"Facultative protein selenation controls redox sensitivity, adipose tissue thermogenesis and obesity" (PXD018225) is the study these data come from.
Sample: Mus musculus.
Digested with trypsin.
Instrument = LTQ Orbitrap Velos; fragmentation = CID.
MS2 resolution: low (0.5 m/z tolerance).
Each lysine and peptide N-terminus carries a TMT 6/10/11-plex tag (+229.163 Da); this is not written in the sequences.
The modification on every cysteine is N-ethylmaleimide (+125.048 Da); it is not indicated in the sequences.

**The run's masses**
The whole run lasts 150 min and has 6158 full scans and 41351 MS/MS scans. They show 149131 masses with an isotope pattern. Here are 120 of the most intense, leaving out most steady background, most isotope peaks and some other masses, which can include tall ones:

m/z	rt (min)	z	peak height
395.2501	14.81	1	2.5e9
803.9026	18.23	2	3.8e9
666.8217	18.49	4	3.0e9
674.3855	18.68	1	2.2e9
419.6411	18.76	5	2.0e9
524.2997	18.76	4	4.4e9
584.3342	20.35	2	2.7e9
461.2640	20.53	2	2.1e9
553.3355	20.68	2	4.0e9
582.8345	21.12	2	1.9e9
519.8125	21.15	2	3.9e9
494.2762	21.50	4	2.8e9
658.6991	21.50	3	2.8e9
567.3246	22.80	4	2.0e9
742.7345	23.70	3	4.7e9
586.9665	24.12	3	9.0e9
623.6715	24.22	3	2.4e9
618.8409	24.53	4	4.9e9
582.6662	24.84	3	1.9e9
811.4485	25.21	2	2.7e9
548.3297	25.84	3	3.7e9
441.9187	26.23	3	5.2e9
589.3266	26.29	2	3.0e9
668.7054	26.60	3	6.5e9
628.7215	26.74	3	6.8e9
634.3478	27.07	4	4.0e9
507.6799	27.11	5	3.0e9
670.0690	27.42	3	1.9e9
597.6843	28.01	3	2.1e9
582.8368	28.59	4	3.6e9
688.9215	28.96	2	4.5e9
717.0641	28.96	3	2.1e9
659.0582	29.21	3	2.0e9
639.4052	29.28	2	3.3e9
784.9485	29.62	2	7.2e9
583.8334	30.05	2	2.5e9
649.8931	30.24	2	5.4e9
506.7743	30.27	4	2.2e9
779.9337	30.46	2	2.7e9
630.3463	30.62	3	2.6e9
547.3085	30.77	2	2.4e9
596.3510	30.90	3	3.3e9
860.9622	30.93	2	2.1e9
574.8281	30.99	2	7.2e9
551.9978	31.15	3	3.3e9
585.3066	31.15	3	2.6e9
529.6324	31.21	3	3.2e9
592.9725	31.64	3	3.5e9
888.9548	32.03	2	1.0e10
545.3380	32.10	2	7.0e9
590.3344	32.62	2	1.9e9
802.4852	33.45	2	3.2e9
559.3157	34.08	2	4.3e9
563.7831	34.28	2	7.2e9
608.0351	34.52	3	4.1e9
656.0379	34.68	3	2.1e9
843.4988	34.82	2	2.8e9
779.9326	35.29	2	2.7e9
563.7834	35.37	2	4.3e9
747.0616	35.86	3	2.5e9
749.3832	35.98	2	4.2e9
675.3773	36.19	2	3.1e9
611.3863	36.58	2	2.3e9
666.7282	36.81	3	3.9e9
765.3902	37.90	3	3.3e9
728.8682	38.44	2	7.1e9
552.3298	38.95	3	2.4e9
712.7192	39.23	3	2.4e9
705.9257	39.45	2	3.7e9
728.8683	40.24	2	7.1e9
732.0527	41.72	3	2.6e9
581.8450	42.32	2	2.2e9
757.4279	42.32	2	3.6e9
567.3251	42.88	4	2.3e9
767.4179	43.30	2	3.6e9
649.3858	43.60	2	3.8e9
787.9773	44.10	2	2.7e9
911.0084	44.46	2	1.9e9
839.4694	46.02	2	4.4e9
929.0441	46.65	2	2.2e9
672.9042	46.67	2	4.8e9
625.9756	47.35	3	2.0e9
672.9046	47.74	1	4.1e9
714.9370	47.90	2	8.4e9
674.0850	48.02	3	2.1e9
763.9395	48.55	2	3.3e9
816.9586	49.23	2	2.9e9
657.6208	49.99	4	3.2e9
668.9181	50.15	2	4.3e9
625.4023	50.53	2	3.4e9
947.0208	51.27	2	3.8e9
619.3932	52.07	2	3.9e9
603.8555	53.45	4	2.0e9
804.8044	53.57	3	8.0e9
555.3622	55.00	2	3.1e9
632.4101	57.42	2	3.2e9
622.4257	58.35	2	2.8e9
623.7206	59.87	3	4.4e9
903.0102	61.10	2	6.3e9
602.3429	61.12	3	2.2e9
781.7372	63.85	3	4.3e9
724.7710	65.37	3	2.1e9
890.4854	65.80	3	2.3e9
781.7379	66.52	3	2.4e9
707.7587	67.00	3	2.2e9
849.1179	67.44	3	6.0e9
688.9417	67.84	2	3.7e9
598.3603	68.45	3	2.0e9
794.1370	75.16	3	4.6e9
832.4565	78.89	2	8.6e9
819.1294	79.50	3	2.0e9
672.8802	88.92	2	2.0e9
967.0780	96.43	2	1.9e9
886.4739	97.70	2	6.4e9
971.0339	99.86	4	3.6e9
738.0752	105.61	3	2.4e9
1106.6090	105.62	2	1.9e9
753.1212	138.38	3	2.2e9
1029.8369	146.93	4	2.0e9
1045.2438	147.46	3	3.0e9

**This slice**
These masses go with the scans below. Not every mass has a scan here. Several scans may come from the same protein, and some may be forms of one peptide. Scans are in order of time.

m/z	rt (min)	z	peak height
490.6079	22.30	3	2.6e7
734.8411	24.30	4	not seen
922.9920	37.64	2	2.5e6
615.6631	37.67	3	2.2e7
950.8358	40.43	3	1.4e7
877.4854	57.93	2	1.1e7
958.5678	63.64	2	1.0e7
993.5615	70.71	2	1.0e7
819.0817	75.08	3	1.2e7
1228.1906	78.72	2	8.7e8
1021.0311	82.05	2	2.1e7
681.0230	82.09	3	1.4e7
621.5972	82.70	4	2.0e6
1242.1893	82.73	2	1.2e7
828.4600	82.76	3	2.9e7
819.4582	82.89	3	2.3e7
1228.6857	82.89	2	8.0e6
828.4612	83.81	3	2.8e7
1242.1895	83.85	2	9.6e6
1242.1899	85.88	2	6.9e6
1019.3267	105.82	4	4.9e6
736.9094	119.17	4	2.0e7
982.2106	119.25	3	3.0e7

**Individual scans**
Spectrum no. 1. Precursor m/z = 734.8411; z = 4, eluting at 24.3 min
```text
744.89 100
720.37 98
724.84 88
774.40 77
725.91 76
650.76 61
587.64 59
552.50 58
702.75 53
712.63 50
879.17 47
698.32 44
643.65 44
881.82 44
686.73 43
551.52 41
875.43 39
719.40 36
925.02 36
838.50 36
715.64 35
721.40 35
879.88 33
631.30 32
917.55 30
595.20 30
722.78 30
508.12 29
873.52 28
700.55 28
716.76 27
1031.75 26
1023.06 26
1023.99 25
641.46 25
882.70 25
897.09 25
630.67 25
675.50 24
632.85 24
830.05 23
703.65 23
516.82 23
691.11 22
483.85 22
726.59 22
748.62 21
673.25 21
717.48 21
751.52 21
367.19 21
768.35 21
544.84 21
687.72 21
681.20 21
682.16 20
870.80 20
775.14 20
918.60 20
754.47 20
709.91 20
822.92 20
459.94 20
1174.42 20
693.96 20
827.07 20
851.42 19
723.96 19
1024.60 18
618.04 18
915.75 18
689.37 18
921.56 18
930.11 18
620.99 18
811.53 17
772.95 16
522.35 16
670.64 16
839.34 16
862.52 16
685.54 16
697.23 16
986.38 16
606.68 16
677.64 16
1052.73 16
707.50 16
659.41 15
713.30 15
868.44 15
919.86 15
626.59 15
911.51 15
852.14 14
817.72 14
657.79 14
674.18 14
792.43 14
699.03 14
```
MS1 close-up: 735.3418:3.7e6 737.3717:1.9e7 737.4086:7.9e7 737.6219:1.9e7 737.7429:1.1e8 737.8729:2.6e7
ID: WSDEQCASQVMQTGQQHPQTHR (0.99)
From: Dedicator of cytokinesis protein 2 (Dock2, Q8C3J5)
Fragment matches: 659.41 y11^2, 724.84 y12^2, 774.40 y13^2, 838.50 y14^2, 875.43 b5, 881.82 y15^2, 917.55 y16^2, 925.02 b13^2, 1031.75 y17^2 or y8, 1174.42 b7

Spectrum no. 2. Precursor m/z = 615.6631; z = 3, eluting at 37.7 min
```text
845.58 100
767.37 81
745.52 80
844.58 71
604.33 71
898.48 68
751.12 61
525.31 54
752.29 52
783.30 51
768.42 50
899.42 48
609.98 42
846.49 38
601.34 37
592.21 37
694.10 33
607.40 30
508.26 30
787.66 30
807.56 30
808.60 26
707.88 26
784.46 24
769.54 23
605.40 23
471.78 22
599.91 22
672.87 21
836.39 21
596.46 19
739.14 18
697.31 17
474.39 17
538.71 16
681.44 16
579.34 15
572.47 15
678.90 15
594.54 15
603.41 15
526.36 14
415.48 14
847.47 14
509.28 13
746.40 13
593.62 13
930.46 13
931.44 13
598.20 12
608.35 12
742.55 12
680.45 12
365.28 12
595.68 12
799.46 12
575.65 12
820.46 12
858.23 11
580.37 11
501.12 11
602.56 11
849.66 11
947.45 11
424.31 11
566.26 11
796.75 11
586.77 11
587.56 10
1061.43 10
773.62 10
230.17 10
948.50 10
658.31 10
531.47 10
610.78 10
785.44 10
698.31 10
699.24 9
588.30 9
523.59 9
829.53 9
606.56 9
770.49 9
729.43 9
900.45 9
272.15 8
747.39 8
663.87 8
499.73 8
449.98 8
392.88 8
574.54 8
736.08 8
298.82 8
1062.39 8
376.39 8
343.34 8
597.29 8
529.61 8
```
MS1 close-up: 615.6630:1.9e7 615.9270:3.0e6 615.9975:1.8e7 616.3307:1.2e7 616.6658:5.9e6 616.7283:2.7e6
ID: LFNYMYSTAPRPR (0.99)
From: [Pyruvate dehydrogenase (acetyl-transferring)] kinase isozyme 1, mitochondrial (Pdk1, Q8BFP9)
Fragment matches: 272.15 y2, 298.82 y5^2, 343.34 b1, 392.88 y7^2, 474.39 y8^2, 508.26 y4-NH3, 509.28 y4-NH3 iso1, 525.31 y4, 526.36 y4 iso1, 579.34 y5-NH3, 596.46 y5, 597.29 y5 iso1, 604.33 b3, 605.40 b3 iso1, 609.98 parent-H2O^3, 697.31 y6, 698.31 y6 iso1, 767.37 b4, 768.42 b4 iso1, 787.66 b11^2, 898.48 b5, 899.42 b5 iso1, 947.45 y8, 1061.43 b6, 1062.39 b6 iso1

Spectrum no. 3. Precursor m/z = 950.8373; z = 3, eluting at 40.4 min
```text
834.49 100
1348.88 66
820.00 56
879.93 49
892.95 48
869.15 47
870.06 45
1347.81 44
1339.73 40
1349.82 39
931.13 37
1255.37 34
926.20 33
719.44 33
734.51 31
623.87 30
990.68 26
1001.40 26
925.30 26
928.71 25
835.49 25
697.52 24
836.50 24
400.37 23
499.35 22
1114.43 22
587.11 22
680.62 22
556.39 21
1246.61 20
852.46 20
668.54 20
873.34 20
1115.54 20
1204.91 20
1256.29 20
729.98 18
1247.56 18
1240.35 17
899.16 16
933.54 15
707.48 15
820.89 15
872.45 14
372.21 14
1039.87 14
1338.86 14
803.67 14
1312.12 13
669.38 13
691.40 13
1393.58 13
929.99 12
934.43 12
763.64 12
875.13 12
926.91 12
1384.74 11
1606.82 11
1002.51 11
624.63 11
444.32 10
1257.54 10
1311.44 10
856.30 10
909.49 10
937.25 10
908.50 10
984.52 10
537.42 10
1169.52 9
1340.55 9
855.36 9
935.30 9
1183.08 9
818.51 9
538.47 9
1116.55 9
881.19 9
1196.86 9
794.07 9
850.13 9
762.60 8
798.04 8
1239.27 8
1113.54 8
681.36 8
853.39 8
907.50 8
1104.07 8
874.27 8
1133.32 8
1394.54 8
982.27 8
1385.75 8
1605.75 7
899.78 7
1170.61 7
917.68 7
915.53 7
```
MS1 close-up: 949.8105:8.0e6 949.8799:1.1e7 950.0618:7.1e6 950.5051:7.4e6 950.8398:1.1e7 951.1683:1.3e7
ID: EEVKEVYMGNVIQGGEGQ(deam)APTR (0.70); or EEVKEVYMGNVIQ(deam)GGEGQAPTR (0.10); or EEVKEVYMGN(deam)VIQGGEGQAPTR (0.10)
From: Acetyl-CoA acetyltransferase, mitochondrial (Acat1, Q8QZT1)
Fragment matches (top candidate): 444.32 y4, 537.42 b5^2, 587.11 b6^2 or b3, 668.54 b7^2, 762.60 b9^2, 855.36 y9-H2O, 869.15 b11^2, 873.34 y9, 874.27 y9 iso1, 1001.40 y10, 1002.51 y10 iso1, 1114.43 y11, 1115.54 y11 iso1, 1246.61 y21^2, 1338.86 b21^2, 1384.74 y14, 1385.75 y14 iso1

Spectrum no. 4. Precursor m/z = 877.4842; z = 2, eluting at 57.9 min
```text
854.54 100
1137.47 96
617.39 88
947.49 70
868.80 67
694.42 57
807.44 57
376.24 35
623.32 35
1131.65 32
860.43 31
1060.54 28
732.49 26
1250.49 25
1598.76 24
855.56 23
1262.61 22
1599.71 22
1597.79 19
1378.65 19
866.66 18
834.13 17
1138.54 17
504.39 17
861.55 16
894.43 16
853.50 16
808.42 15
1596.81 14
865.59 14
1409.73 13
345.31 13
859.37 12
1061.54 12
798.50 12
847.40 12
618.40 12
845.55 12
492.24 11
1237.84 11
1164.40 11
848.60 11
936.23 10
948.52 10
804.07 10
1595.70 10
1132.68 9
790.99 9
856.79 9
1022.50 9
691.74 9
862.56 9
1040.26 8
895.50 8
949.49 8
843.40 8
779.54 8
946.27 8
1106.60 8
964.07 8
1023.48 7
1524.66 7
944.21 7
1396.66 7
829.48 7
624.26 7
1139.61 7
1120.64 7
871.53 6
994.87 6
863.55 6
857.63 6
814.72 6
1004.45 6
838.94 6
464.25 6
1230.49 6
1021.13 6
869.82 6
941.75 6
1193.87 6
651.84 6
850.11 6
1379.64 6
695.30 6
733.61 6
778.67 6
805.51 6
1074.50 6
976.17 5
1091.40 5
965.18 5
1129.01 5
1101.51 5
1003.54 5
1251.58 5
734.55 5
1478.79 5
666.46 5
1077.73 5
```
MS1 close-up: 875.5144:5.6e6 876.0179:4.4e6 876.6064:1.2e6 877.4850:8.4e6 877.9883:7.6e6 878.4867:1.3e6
ID: S(fo)FMALSQDIQK (0.90)
From: Caprin-1 (Caprin1, Q60865)
Fragment matches: 345.31 b1, 376.24 y1, 464.25 a2, 492.24 b2, 504.39 y2, 617.39 y3, 618.40 y3 iso1, 623.32 b3, 624.26 b3 iso1, 666.46 a4, 694.42 b4, 695.30 b4 iso1, 732.49 y4, 733.61 y4 iso1, 807.44 b5, 808.42 b5 iso1, 843.40 y5-NH3, 860.43 y5, 861.55 y5 iso1, 868.80 parent-H2O^2, 894.43 b6, 895.50 b6 iso1, 947.49 y6, 948.52 y6 iso1, 1004.45 b7-H2O, 1022.50 b7, 1023.48 b7 iso1, 1060.54 y7, 1061.54 y7 iso1, 1131.65 y8, 1132.68 y8 iso1, 1137.47 b8, 1138.54 b8 iso1, 1250.49 b9, 1251.58 b9 iso1, 1262.61 y9, 1378.65 b10, 1379.64 b10 iso1, 1409.73 y10

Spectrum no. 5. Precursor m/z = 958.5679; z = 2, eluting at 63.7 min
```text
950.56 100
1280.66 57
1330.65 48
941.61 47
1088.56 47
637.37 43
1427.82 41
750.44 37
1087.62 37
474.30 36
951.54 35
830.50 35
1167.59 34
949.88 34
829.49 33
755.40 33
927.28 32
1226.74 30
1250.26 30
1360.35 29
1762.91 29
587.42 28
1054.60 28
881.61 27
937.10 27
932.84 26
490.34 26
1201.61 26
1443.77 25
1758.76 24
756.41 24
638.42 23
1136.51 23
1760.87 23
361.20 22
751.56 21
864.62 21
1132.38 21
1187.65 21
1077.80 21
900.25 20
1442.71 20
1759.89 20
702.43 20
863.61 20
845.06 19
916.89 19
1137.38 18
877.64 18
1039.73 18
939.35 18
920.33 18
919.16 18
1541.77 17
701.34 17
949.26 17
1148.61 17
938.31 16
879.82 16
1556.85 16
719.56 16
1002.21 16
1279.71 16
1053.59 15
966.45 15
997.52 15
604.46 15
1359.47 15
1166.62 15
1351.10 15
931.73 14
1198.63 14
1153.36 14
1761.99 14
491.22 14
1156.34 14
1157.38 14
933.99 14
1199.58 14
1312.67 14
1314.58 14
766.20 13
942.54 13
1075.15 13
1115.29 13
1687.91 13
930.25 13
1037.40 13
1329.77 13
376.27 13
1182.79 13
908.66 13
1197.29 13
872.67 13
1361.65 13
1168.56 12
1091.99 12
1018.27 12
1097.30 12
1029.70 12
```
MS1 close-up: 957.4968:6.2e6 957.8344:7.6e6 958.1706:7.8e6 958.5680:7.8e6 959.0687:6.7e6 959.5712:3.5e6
ID: MLLNQHSLLFGGK (0.99)
From: [Pyruvate dehydrogenase (acetyl-transferring)] kinase isozyme 1, mitochondrial (Pdk1, Q8BFP9)
Fragment matches: 361.20 b1, 376.27 y1, 474.30 b2, 490.34 y3, 587.42 b3, 637.37 y4, 638.42 y4 iso1, 701.34 b4, 750.44 y5, 751.56 y5 iso1, 829.49 b5, 863.61 y6, 949.88 parent-H2O^2, 950.56 y7, 951.54 y7 iso1, 966.45 b6, 1053.59 b7, 1087.62 y8, 1148.61 b8-H2O, 1166.62 b8, 1198.63 y9-NH3, 1279.71 b9, 1312.67 y10-NH3, 1329.77 y10, 1442.71 y11

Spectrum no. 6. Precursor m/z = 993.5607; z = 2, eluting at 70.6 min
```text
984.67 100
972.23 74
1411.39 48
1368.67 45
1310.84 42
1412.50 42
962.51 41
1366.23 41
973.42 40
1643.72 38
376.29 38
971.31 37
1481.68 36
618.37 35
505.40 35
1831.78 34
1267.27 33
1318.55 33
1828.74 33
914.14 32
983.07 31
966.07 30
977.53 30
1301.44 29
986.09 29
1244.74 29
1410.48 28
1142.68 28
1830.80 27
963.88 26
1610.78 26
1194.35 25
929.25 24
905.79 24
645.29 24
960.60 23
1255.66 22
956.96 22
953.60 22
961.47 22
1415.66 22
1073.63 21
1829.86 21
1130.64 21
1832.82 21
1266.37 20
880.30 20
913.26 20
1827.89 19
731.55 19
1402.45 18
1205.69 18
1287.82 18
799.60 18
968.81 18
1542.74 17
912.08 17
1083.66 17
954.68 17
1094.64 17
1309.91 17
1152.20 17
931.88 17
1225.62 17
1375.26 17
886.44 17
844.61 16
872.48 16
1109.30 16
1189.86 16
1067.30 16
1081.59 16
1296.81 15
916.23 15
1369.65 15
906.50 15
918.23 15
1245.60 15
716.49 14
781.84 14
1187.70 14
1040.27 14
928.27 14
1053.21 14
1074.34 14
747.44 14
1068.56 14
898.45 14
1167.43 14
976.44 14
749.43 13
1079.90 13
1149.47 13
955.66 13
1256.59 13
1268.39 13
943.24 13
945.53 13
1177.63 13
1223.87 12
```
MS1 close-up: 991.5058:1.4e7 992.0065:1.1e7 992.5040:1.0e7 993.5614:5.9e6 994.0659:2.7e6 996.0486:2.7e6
ID: ICNGGGGASALLIEK (0.99)
From: Acetyl-CoA acetyltransferase, mitochondrial (Acat1, Q8QZT1)
Fragment matches: 376.29 y1, 505.40 y2, 618.37 y3, 731.55 y4, 799.60 b5, 844.61 y5, 898.45 y6-NH3, 913.26 b7, 984.67 parent-H2O^2, 1073.63 y8, 1130.64 y9, 1142.68 b10, 1187.70 y10, 1244.74 y11, 1245.60 y11 iso1, 1255.66 b11, 1256.59 b11 iso1, 1368.67 b12, 1369.65 b12 iso1, 1415.66 y13, 1481.68 b13, 1610.78 b14, 1643.72 y14

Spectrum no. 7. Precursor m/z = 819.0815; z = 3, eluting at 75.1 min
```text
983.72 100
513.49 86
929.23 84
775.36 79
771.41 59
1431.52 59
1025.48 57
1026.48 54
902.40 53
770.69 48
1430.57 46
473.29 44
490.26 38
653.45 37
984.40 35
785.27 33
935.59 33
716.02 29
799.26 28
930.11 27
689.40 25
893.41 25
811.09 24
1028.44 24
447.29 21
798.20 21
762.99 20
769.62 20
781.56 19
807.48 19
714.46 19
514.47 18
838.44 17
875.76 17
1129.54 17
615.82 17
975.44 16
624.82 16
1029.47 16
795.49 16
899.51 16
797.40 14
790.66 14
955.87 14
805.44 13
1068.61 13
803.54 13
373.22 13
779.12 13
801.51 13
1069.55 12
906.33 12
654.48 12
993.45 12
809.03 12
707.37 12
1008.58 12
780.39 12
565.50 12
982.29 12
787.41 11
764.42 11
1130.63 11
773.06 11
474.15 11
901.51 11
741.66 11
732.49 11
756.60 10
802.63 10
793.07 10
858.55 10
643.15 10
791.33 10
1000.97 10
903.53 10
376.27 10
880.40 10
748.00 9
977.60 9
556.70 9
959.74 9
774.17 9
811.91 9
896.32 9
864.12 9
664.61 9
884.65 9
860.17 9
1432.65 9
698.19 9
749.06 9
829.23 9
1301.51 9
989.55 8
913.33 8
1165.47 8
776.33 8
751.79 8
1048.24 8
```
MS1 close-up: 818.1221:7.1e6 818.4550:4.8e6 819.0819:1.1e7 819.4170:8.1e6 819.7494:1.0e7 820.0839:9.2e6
ID: TCLLNETGDEPFQYKN (0.99)
From: Glutamine synthetase (Glul, P15105)
Fragment matches: 490.26 y2, 513.49 y6^2, 653.45 y3, 654.48 y3 iso1, 714.46 y10^2, 716.02 b10^2, 764.42 b11^2 or y4-NH3, 785.27 b4, 899.51 b5, 902.40 b13^2, 983.72 b14^2, 1025.48 y6, 1028.44 b6, 1029.47 b6 iso1, 1129.54 b7, 1130.63 b7 iso1, 1301.51 b9, 1430.57 b10

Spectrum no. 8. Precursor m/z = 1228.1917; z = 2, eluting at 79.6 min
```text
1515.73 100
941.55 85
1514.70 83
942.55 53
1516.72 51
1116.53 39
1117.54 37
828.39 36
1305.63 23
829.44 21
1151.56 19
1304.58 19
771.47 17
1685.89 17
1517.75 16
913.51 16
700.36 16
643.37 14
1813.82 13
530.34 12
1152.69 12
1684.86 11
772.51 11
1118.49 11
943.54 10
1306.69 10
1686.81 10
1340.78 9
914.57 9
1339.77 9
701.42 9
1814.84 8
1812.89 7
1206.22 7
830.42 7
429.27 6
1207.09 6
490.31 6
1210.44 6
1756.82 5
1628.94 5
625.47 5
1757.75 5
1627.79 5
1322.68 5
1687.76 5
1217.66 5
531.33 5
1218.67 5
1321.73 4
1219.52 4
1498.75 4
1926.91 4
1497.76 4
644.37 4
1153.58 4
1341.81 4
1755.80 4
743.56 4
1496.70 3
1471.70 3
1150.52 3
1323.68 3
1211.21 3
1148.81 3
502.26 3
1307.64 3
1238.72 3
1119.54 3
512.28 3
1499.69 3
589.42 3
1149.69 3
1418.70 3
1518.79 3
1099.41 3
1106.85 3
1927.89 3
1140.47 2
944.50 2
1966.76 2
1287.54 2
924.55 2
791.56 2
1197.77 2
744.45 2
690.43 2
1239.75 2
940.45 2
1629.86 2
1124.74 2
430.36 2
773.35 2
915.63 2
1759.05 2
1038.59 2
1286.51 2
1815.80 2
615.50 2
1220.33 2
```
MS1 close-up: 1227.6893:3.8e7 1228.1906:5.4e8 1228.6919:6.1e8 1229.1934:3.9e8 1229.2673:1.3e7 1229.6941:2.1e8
ID: QATLGAGLPISTPCTTVNK (0.99)
From: Acetyl-CoA acetyltransferase, mitochondrial (Acat1, Q8QZT1)
Fragment matches: 429.27 b2, 430.36 b2 iso1, 490.31 y2, 502.26 a3, 512.28 b3-H2O, 530.34 b3, 531.33 b3 iso1, 589.42 y3, 625.47 b4-H2O, 643.37 b4, 644.37 b4 iso1, 690.43 y4, 700.36 b5, 701.42 b5 iso1, 771.47 b6, 791.56 y5, 828.39 b7, 829.44 b7 iso1, 913.51 a8, 924.55 b8-NH3, 941.55 b8, 942.55 b8 iso1, 1038.59 b9, 1116.53 y7, 1151.56 b10, 1152.69 b10 iso1, 1217.66 y8, 1218.67 y8 iso1, 1238.72 b11, 1239.75 b11 iso1, 1286.51 y9-H2O, 1287.54 y9-NH3, 1304.58 y9, 1321.73 b12-H2O, 1322.68 b12-NH3, 1323.68 b12-NH3 iso1, 1339.77 b12, 1418.70 b13-H2O, 1496.70 y11-H2O, 1497.76 y11-NH3, 1498.75 y11-NH3 iso1, 1514.70 y11, 1627.79 y12, 1628.94 y12 iso1, 1684.86 y13, 1755.80 y14, 1812.89 y15

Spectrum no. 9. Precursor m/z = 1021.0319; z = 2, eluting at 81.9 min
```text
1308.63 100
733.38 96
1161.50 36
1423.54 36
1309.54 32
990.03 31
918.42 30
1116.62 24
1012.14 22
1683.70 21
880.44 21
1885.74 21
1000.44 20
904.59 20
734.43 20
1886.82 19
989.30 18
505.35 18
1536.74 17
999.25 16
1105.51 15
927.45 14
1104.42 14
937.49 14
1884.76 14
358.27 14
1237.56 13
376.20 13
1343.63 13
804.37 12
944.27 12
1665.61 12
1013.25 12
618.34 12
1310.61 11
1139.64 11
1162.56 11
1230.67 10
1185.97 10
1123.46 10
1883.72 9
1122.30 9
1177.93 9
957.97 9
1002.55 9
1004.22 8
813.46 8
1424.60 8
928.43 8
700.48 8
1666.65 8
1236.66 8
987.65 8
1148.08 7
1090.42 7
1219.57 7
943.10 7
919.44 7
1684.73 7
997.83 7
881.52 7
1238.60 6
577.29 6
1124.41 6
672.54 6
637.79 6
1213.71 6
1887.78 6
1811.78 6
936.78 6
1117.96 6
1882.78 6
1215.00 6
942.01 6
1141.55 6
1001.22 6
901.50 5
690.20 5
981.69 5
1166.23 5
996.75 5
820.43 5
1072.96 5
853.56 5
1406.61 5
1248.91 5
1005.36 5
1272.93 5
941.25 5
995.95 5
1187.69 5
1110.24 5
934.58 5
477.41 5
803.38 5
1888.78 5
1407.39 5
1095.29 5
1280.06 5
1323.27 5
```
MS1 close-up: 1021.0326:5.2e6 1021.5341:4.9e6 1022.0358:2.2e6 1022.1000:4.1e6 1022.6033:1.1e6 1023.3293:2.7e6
ID: QFLDFGSVNACEK (0.99)
From: [Pyruvate dehydrogenase (acetyl-transferring)] kinase isozyme 1, mitochondrial (Pdk1, Q8BFP9)
Fragment matches: 358.27 b1 or y1-H2O, 376.20 y1, 477.41 a2, 505.35 y2 or b2, 618.34 b3, 733.38 y3 or b4, 804.37 y4, 880.44 b5, 881.52 b5 iso1, 901.50 y5-NH3, 918.42 y5, 937.49 b6, 1000.44 y6-NH3, 1012.14 parent-H2O^2, 1104.42 y7, 1105.51 b8-H2O, 1123.46 b8, 1124.41 b8 iso1, 1161.50 y8, 1162.56 y8 iso1, 1219.57 b9-H2O, 1237.56 b9, 1238.60 b9 iso1, 1308.63 y9, 1309.54 y9 iso1, 1406.61 y10-NH3, 1423.54 y10, 1424.60 y10 iso1, 1536.74 y11 or b11, 1665.61 b12, 1666.65 b12 iso1, 1683.70 y12, 1684.73 y12 iso1

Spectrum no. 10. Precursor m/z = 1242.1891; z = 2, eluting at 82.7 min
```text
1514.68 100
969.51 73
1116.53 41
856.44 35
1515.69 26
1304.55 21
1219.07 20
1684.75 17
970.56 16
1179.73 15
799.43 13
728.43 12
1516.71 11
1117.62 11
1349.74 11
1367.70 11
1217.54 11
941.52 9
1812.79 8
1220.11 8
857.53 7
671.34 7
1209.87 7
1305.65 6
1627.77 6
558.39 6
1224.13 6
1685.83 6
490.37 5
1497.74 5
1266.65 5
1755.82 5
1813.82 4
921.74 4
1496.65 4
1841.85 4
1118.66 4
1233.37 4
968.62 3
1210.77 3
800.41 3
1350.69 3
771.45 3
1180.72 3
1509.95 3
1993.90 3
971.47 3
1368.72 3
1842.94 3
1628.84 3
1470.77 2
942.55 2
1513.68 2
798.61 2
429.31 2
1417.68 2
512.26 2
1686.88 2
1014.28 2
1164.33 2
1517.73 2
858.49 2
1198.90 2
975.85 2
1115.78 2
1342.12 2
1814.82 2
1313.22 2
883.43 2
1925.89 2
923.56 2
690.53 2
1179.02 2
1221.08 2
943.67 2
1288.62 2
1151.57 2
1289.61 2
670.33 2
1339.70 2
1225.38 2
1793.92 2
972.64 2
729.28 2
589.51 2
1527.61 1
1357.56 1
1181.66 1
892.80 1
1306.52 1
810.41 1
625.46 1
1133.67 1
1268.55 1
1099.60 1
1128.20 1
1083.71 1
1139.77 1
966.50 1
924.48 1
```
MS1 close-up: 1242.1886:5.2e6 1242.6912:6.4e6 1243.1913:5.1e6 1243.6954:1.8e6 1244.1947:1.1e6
Relative to scan 8, the neutral mass is about 27.99 Da heavier. The peaks in common include that scan's y7, y8, y9, y11, y12, y13, y14 and y15. Shifted by that mass: that scan's b3 to 558.39, b4 to 671.34, b5 to 728.43, b6 to 799.43, b7 to 856.44.
ID: QAT(fo)LGAGLPISTPCTTVNK (0.90)
From: Acetyl-CoA acetyltransferase, mitochondrial (Acat1, Q8QZT1)
Fragment matches: 429.31 b2, 490.37 y2, 558.39 b3, 671.34 b4, 728.43 b5, 729.28 b5 iso1, 771.45 a6, 799.43 b6, 800.41 b6 iso1, 856.44 b7, 857.53 b7 iso1, 941.52 a8, 969.51 b8, 970.56 b8 iso1, 1116.53 y7, 1117.62 y7 iso1, 1179.73 b10, 1180.72 b10 iso1, 1217.54 y8, 1266.65 b11, 1304.55 y9, 1305.65 y9 iso1, 1349.74 b12-H2O, 1367.70 b12, 1368.72 b12 iso1, 1417.68 y10, 1496.65 y11-H2O, 1497.74 y11-NH3, 1514.68 y11, 1515.69 y11 iso1, 1627.77 y12, 1628.84 y12 iso1, 1684.75 y13, 1685.83 y13 iso1, 1755.82 y14, 1812.79 y15, 1813.82 y15 iso1, 1993.90 b17

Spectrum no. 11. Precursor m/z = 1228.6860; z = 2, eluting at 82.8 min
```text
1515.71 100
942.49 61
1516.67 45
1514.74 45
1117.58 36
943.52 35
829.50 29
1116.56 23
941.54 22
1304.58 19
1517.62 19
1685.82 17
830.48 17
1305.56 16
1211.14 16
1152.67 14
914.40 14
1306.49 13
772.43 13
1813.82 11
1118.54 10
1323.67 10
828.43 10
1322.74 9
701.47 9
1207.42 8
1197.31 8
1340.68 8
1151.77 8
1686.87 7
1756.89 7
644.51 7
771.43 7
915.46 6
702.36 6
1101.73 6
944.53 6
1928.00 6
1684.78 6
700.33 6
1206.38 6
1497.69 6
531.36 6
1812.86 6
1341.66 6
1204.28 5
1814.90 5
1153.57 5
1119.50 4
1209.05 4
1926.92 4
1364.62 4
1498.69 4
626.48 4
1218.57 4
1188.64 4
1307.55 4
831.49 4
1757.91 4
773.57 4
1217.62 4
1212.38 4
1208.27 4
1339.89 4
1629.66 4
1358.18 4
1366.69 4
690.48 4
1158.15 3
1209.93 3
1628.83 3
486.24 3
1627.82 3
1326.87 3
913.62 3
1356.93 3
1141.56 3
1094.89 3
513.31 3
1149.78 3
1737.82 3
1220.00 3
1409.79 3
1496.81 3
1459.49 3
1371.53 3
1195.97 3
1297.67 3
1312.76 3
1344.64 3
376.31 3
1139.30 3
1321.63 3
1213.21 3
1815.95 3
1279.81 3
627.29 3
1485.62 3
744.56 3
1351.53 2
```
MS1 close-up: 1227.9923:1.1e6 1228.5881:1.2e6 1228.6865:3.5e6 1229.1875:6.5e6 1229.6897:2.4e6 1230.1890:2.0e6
Against scan 8, this peptide measures about 0.99 Da heavier. Shared peaks include that scan's y4, y7, y8, y9, y11, y12 and y15.
ID: Q(deam)ATLGAGLPISTPCTTVNK (0.95)
From: Acetyl-CoA acetyltransferase, mitochondrial (Acat1, Q8QZT1)
Fragment matches: 376.31 y1, 513.31 b3-H2O, 531.36 b3, 626.48 b4-H2O, 690.48 y4, 701.47 b5, 772.43 b6, 773.57 b6 iso1, 829.50 b7, 830.48 b7 iso1, 914.40 a8, 942.49 b8, 943.52 b8 iso1, 1116.56 y7, 1152.67 b10, 1153.57 b10 iso1, 1217.62 y8, 1304.58 y9, 1305.56 y9 iso1, 1312.76 a12, 1322.74 b12-H2O, 1323.67 b12-NH3, 1340.68 b12, 1341.66 b12 iso1, 1409.79 a13, 1496.81 y11-H2O, 1497.69 y11-NH3, 1498.69 y11-NH3 iso1, 1514.74 y11, 1627.82 y12, 1628.83 y12 iso1, 1812.86 y15

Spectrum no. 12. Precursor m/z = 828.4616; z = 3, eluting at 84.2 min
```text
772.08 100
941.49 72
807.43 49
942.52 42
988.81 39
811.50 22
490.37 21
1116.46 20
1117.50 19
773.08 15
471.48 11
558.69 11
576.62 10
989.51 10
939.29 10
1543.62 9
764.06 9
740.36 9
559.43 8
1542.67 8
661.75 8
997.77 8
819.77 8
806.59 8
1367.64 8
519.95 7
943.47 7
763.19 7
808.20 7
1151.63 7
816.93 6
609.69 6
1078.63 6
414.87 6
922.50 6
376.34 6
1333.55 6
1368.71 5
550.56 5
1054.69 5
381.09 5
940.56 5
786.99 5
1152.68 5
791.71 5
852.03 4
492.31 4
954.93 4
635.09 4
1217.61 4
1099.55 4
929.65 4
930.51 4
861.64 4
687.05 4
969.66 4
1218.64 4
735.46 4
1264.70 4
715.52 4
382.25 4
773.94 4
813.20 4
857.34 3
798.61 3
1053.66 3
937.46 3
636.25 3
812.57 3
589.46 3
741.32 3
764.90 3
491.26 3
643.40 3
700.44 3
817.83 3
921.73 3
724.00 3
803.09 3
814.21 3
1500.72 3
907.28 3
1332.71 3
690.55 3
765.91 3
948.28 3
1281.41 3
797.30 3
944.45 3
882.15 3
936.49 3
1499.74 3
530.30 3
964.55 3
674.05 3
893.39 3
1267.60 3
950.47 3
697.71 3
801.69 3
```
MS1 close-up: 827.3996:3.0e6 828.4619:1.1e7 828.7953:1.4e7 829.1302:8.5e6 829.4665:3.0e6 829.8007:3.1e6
The same neutral mass as scan 10, in a different charge state, but 2 min later. A modification may sit on another residue here, which would move the fragments between the two sites. The peaks in common include scan 10's b12, y2, y7 and y8.
ID: QATLGAGLPIS(fo)TPCTTVNK (0.85); or QATLGAGLPIST(fo)PCTTVNK (0.05)
From: Acetyl-CoA acetyltransferase, mitochondrial (Acat1, Q8QZT1)
Fragment matches (top candidate): 490.37 y2, 491.26 y2 iso1, 530.30 b3, 558.69 y7^2, 576.62 b10^2, 643.40 b4, 700.44 b5, 772.08 y11^2, 939.29 b16-H2O^2 or b16-NH3^2, 941.49 b8, 942.52 b8 iso1, 988.81 b17-H2O^2, 997.77 b17^2, 1116.46 y7, 1151.63 b10, 1152.68 b10 iso1, 1217.61 y8, 1218.64 y8 iso1, 1367.64 b12, 1368.71 b12 iso1, 1542.67 y11, 1543.62 y11 iso1

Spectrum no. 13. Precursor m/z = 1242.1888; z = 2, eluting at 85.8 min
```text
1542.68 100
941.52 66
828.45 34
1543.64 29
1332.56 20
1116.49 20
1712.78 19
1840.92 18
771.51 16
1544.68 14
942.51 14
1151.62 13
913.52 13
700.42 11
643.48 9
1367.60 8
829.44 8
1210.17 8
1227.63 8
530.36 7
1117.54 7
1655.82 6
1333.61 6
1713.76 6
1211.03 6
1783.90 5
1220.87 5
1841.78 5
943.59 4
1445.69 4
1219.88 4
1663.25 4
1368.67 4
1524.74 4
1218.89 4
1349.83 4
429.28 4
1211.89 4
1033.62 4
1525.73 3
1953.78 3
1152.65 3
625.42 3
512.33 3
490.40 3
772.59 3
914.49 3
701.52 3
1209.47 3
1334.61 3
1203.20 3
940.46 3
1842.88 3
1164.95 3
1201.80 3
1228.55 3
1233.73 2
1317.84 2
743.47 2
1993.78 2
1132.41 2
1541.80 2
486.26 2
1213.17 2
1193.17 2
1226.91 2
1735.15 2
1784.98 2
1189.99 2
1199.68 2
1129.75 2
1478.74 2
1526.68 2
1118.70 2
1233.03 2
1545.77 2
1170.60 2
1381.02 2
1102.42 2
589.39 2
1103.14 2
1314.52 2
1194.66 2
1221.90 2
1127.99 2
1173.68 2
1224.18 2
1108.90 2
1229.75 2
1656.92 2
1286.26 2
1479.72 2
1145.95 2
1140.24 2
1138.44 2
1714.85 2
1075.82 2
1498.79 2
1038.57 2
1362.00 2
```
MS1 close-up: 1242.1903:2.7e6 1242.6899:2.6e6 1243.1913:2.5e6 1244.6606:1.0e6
The same neutral mass as scan 12, in a different charge state, but 2 min later. A modification may sit on another residue here, which would move the fragments between the two sites. Shared peaks include that scan's b4, b5, b8, b10, b12, y2, y7 and y11.
ID: QATLGAGLPIST(fo)PCTTVNK (0.80); or QATLGAGLPIS(fo)TPCTTVNK (0.05)
From: Acetyl-CoA acetyltransferase, mitochondrial (Acat1, Q8QZT1)
Fragment matches (top candidate): 429.28 b2, 490.40 y2, 512.33 b3-H2O, 530.36 b3, 625.42 b4-H2O, 643.48 b4, 700.42 b5, 701.52 b5 iso1, 743.47 a6, 771.51 b6, 772.59 b6 iso1, 828.45 b7, 829.44 b7 iso1, 913.52 a8, 941.52 b8, 942.51 b8 iso1, 1038.57 b9, 1116.49 y7, 1117.54 y7 iso1, 1151.62 b10, 1152.65 b10 iso1, 1227.63 y8-H2O, 1332.56 y9, 1333.61 y9 iso1, 1349.83 b12-H2O, 1367.60 b12, 1368.67 b12 iso1, 1445.69 y10, 1524.74 y11-H2O, 1542.68 y11, 1543.64 y11 iso1, 1655.82 y12, 1656.92 y12 iso1, 1712.78 y13, 1713.76 y13 iso1, 1783.90 y14, 1784.98 y14 iso1, 1840.92 y15, 1841.78 y15 iso1

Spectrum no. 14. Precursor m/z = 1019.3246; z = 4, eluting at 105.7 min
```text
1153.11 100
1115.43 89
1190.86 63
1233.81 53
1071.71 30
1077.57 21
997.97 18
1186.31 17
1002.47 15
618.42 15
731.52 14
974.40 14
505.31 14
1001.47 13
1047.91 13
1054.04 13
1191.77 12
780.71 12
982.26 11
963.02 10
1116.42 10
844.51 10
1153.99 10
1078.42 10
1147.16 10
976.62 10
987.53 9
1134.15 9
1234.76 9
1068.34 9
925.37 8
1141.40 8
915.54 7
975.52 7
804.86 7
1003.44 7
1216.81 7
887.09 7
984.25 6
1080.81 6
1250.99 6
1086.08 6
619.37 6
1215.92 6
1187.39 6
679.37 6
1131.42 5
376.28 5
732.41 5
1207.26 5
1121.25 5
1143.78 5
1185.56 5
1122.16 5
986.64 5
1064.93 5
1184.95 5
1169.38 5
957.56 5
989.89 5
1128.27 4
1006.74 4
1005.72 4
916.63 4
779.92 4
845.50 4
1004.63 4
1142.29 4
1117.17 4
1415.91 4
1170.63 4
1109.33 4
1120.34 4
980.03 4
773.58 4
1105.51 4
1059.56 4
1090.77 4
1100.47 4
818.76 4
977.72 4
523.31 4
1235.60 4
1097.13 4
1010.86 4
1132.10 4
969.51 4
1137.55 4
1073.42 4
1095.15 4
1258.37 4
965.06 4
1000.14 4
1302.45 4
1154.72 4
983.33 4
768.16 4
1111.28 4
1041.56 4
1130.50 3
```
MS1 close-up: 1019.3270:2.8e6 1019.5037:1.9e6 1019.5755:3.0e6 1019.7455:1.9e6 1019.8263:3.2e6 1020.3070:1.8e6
Relative to scan 6, this peptide measures about 2088.16 Da heavier. Recurring here: that scan's y1, y2, y3, y4 and y5.
ID: IVVHMAHALKPGEFGLASICN(deam)GGGGASALLIEK (0.60); or IVVHMAHALKPGEFGLASICNGGGGASALLIEK via the M+1 peak (0.30)
From: Acetyl-CoA acetyltransferase, mitochondrial (Acat1, Q8QZT1)
Fragment matches (top candidate): 376.28 y1, 505.31 y2, 618.42 y3, 619.37 y3 iso1, 731.52 y4, 732.41 y4 iso1, 844.51 y5, 845.50 y5 iso1, 915.54 y6, 916.63 y6 iso1, 982.26 b24^3, 1001.47 b25^3, 1054.04 b27^3, 1077.57 b28^3, 1115.43 b29^3 or b17^2, 1117.17 y20^2, 1153.11 b30^3, 1190.86 b31^3, 1233.81 b32^3

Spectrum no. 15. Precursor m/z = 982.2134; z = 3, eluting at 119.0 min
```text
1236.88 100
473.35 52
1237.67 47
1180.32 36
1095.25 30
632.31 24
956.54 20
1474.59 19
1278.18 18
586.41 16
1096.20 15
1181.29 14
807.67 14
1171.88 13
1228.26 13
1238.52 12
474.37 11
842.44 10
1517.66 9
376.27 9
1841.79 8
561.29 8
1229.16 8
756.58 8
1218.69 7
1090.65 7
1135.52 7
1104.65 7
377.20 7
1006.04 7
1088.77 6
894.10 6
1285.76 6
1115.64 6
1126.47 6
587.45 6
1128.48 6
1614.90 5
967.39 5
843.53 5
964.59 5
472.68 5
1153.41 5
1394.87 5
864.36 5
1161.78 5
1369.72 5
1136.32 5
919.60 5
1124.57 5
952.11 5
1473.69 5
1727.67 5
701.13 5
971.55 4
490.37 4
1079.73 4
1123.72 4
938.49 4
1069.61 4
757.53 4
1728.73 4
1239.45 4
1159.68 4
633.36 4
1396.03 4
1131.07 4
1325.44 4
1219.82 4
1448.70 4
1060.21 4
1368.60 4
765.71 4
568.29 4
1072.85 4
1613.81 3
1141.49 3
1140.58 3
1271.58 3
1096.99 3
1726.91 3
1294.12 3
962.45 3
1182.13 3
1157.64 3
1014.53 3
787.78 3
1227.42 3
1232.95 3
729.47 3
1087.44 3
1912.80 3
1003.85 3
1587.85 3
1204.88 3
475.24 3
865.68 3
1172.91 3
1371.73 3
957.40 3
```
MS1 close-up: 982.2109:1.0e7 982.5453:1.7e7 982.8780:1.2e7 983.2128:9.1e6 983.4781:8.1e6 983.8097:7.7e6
ID: M(ox)LAAPINPSDINMIQGNYGLLPK (0.99)
From: Enoyl-[acyl-carrier-protein] reductase, mitochondrial (Mecr, Q9DCS3)
Fragment matches: 376.27 y1, 473.35 y2, 474.37 y2 iso1, 490.37 b2, 561.29 b3, 586.41 y3, 587.45 y3 iso1, 632.31 b4, 633.36 b4 iso1, 729.47 b5, 756.58 y5, 757.53 y5 iso1, 807.67 b13^2, 842.44 b6, 843.53 b6 iso1, 919.60 y6, 938.49 b7-H2O, 956.54 b7, 957.40 b7 iso1, 1090.65 y8, 1095.25 b18^2, 1140.58 b9, 1180.32 b20^2, 1218.69 y9, 1219.82 y9 iso1, 1228.26 y21^2, 1236.88 b21^2, 1613.81 b13, 1726.91 b14

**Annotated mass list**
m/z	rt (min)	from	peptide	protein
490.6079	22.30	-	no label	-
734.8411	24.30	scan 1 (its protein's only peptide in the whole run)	WSDEQCASQVMQTGQQHPQTHR	Dock2 (rests on one peptide)
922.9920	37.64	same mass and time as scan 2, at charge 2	LFNYMYSTAPRPR	Pdk1
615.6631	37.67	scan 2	LFNYMYSTAPRPR	Pdk1
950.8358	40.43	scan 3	EEVKEVYMGNVIQGGEGQ(deam)APTR (site uncertain)	Acat1
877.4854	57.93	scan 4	S(fo)FMALSQDIQK	Caprin1
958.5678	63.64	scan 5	MLLNQHSLLFGGK	Pdk1
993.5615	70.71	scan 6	ICNGGGGASALLIEK	Acat1
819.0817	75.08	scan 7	TCLLNETGDEPFQYKN	Glul
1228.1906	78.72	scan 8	QATLGAGLPISTPCTTVNK	Acat1
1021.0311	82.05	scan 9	QFLDFGSVNACEK	Pdk1
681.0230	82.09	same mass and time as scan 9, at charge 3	QFLDFGSVNACEK	Pdk1
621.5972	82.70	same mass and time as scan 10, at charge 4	QAT(fo)LGAGLPISTPCTTVNK	Acat1
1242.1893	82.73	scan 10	QAT(fo)LGAGLPISTPCTTVNK	Acat1
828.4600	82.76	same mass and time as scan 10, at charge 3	QAT(fo)LGAGLPISTPCTTVNK	Acat1
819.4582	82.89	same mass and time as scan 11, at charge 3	Q(deam)ATLGAGLPISTPCTTVNK	Acat1
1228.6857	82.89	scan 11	Q(deam)ATLGAGLPISTPCTTVNK	Acat1
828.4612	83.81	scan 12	QATLGAGLPIS(fo)TPCTTVNK (site uncertain)	Acat1
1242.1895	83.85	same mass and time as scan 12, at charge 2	QATLGAGLPIS(fo)TPCTTVNK (site uncertain)	Acat1
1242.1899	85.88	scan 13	QATLGAGLPIST(fo)PCTTVNK (site uncertain)	Acat1
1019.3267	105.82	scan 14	IVVHMAHALKPGEFGLASICN(deam)GGGGASALLIEK (uncertain)	Acat1
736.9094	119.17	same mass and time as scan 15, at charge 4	M(ox)LAAPINPSDINMIQGNYGLLPK	Mecr
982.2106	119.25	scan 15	M(ox)LAAPINPSDINMIQGNYGLLPK	Mecr

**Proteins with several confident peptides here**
- Scans 2, 5 and 9: 3 peptides of [Pyruvate dehydrogenase (acetyl-transferring)] kinase isozyme 1, mitochondrial (Pdk1, Q8BFP9). These scans cover residues 61-73, 193-205 and 329-341 of its 434 residues.
- Scans 3, 6, 8, 10, 11, 12, 13 and 14: 4 peptides of Acetyl-CoA acetyltransferase, mitochondrial (Acat1, Q8QZT1). These scans cover residues 81-121 and 391-423 of its 424 residues.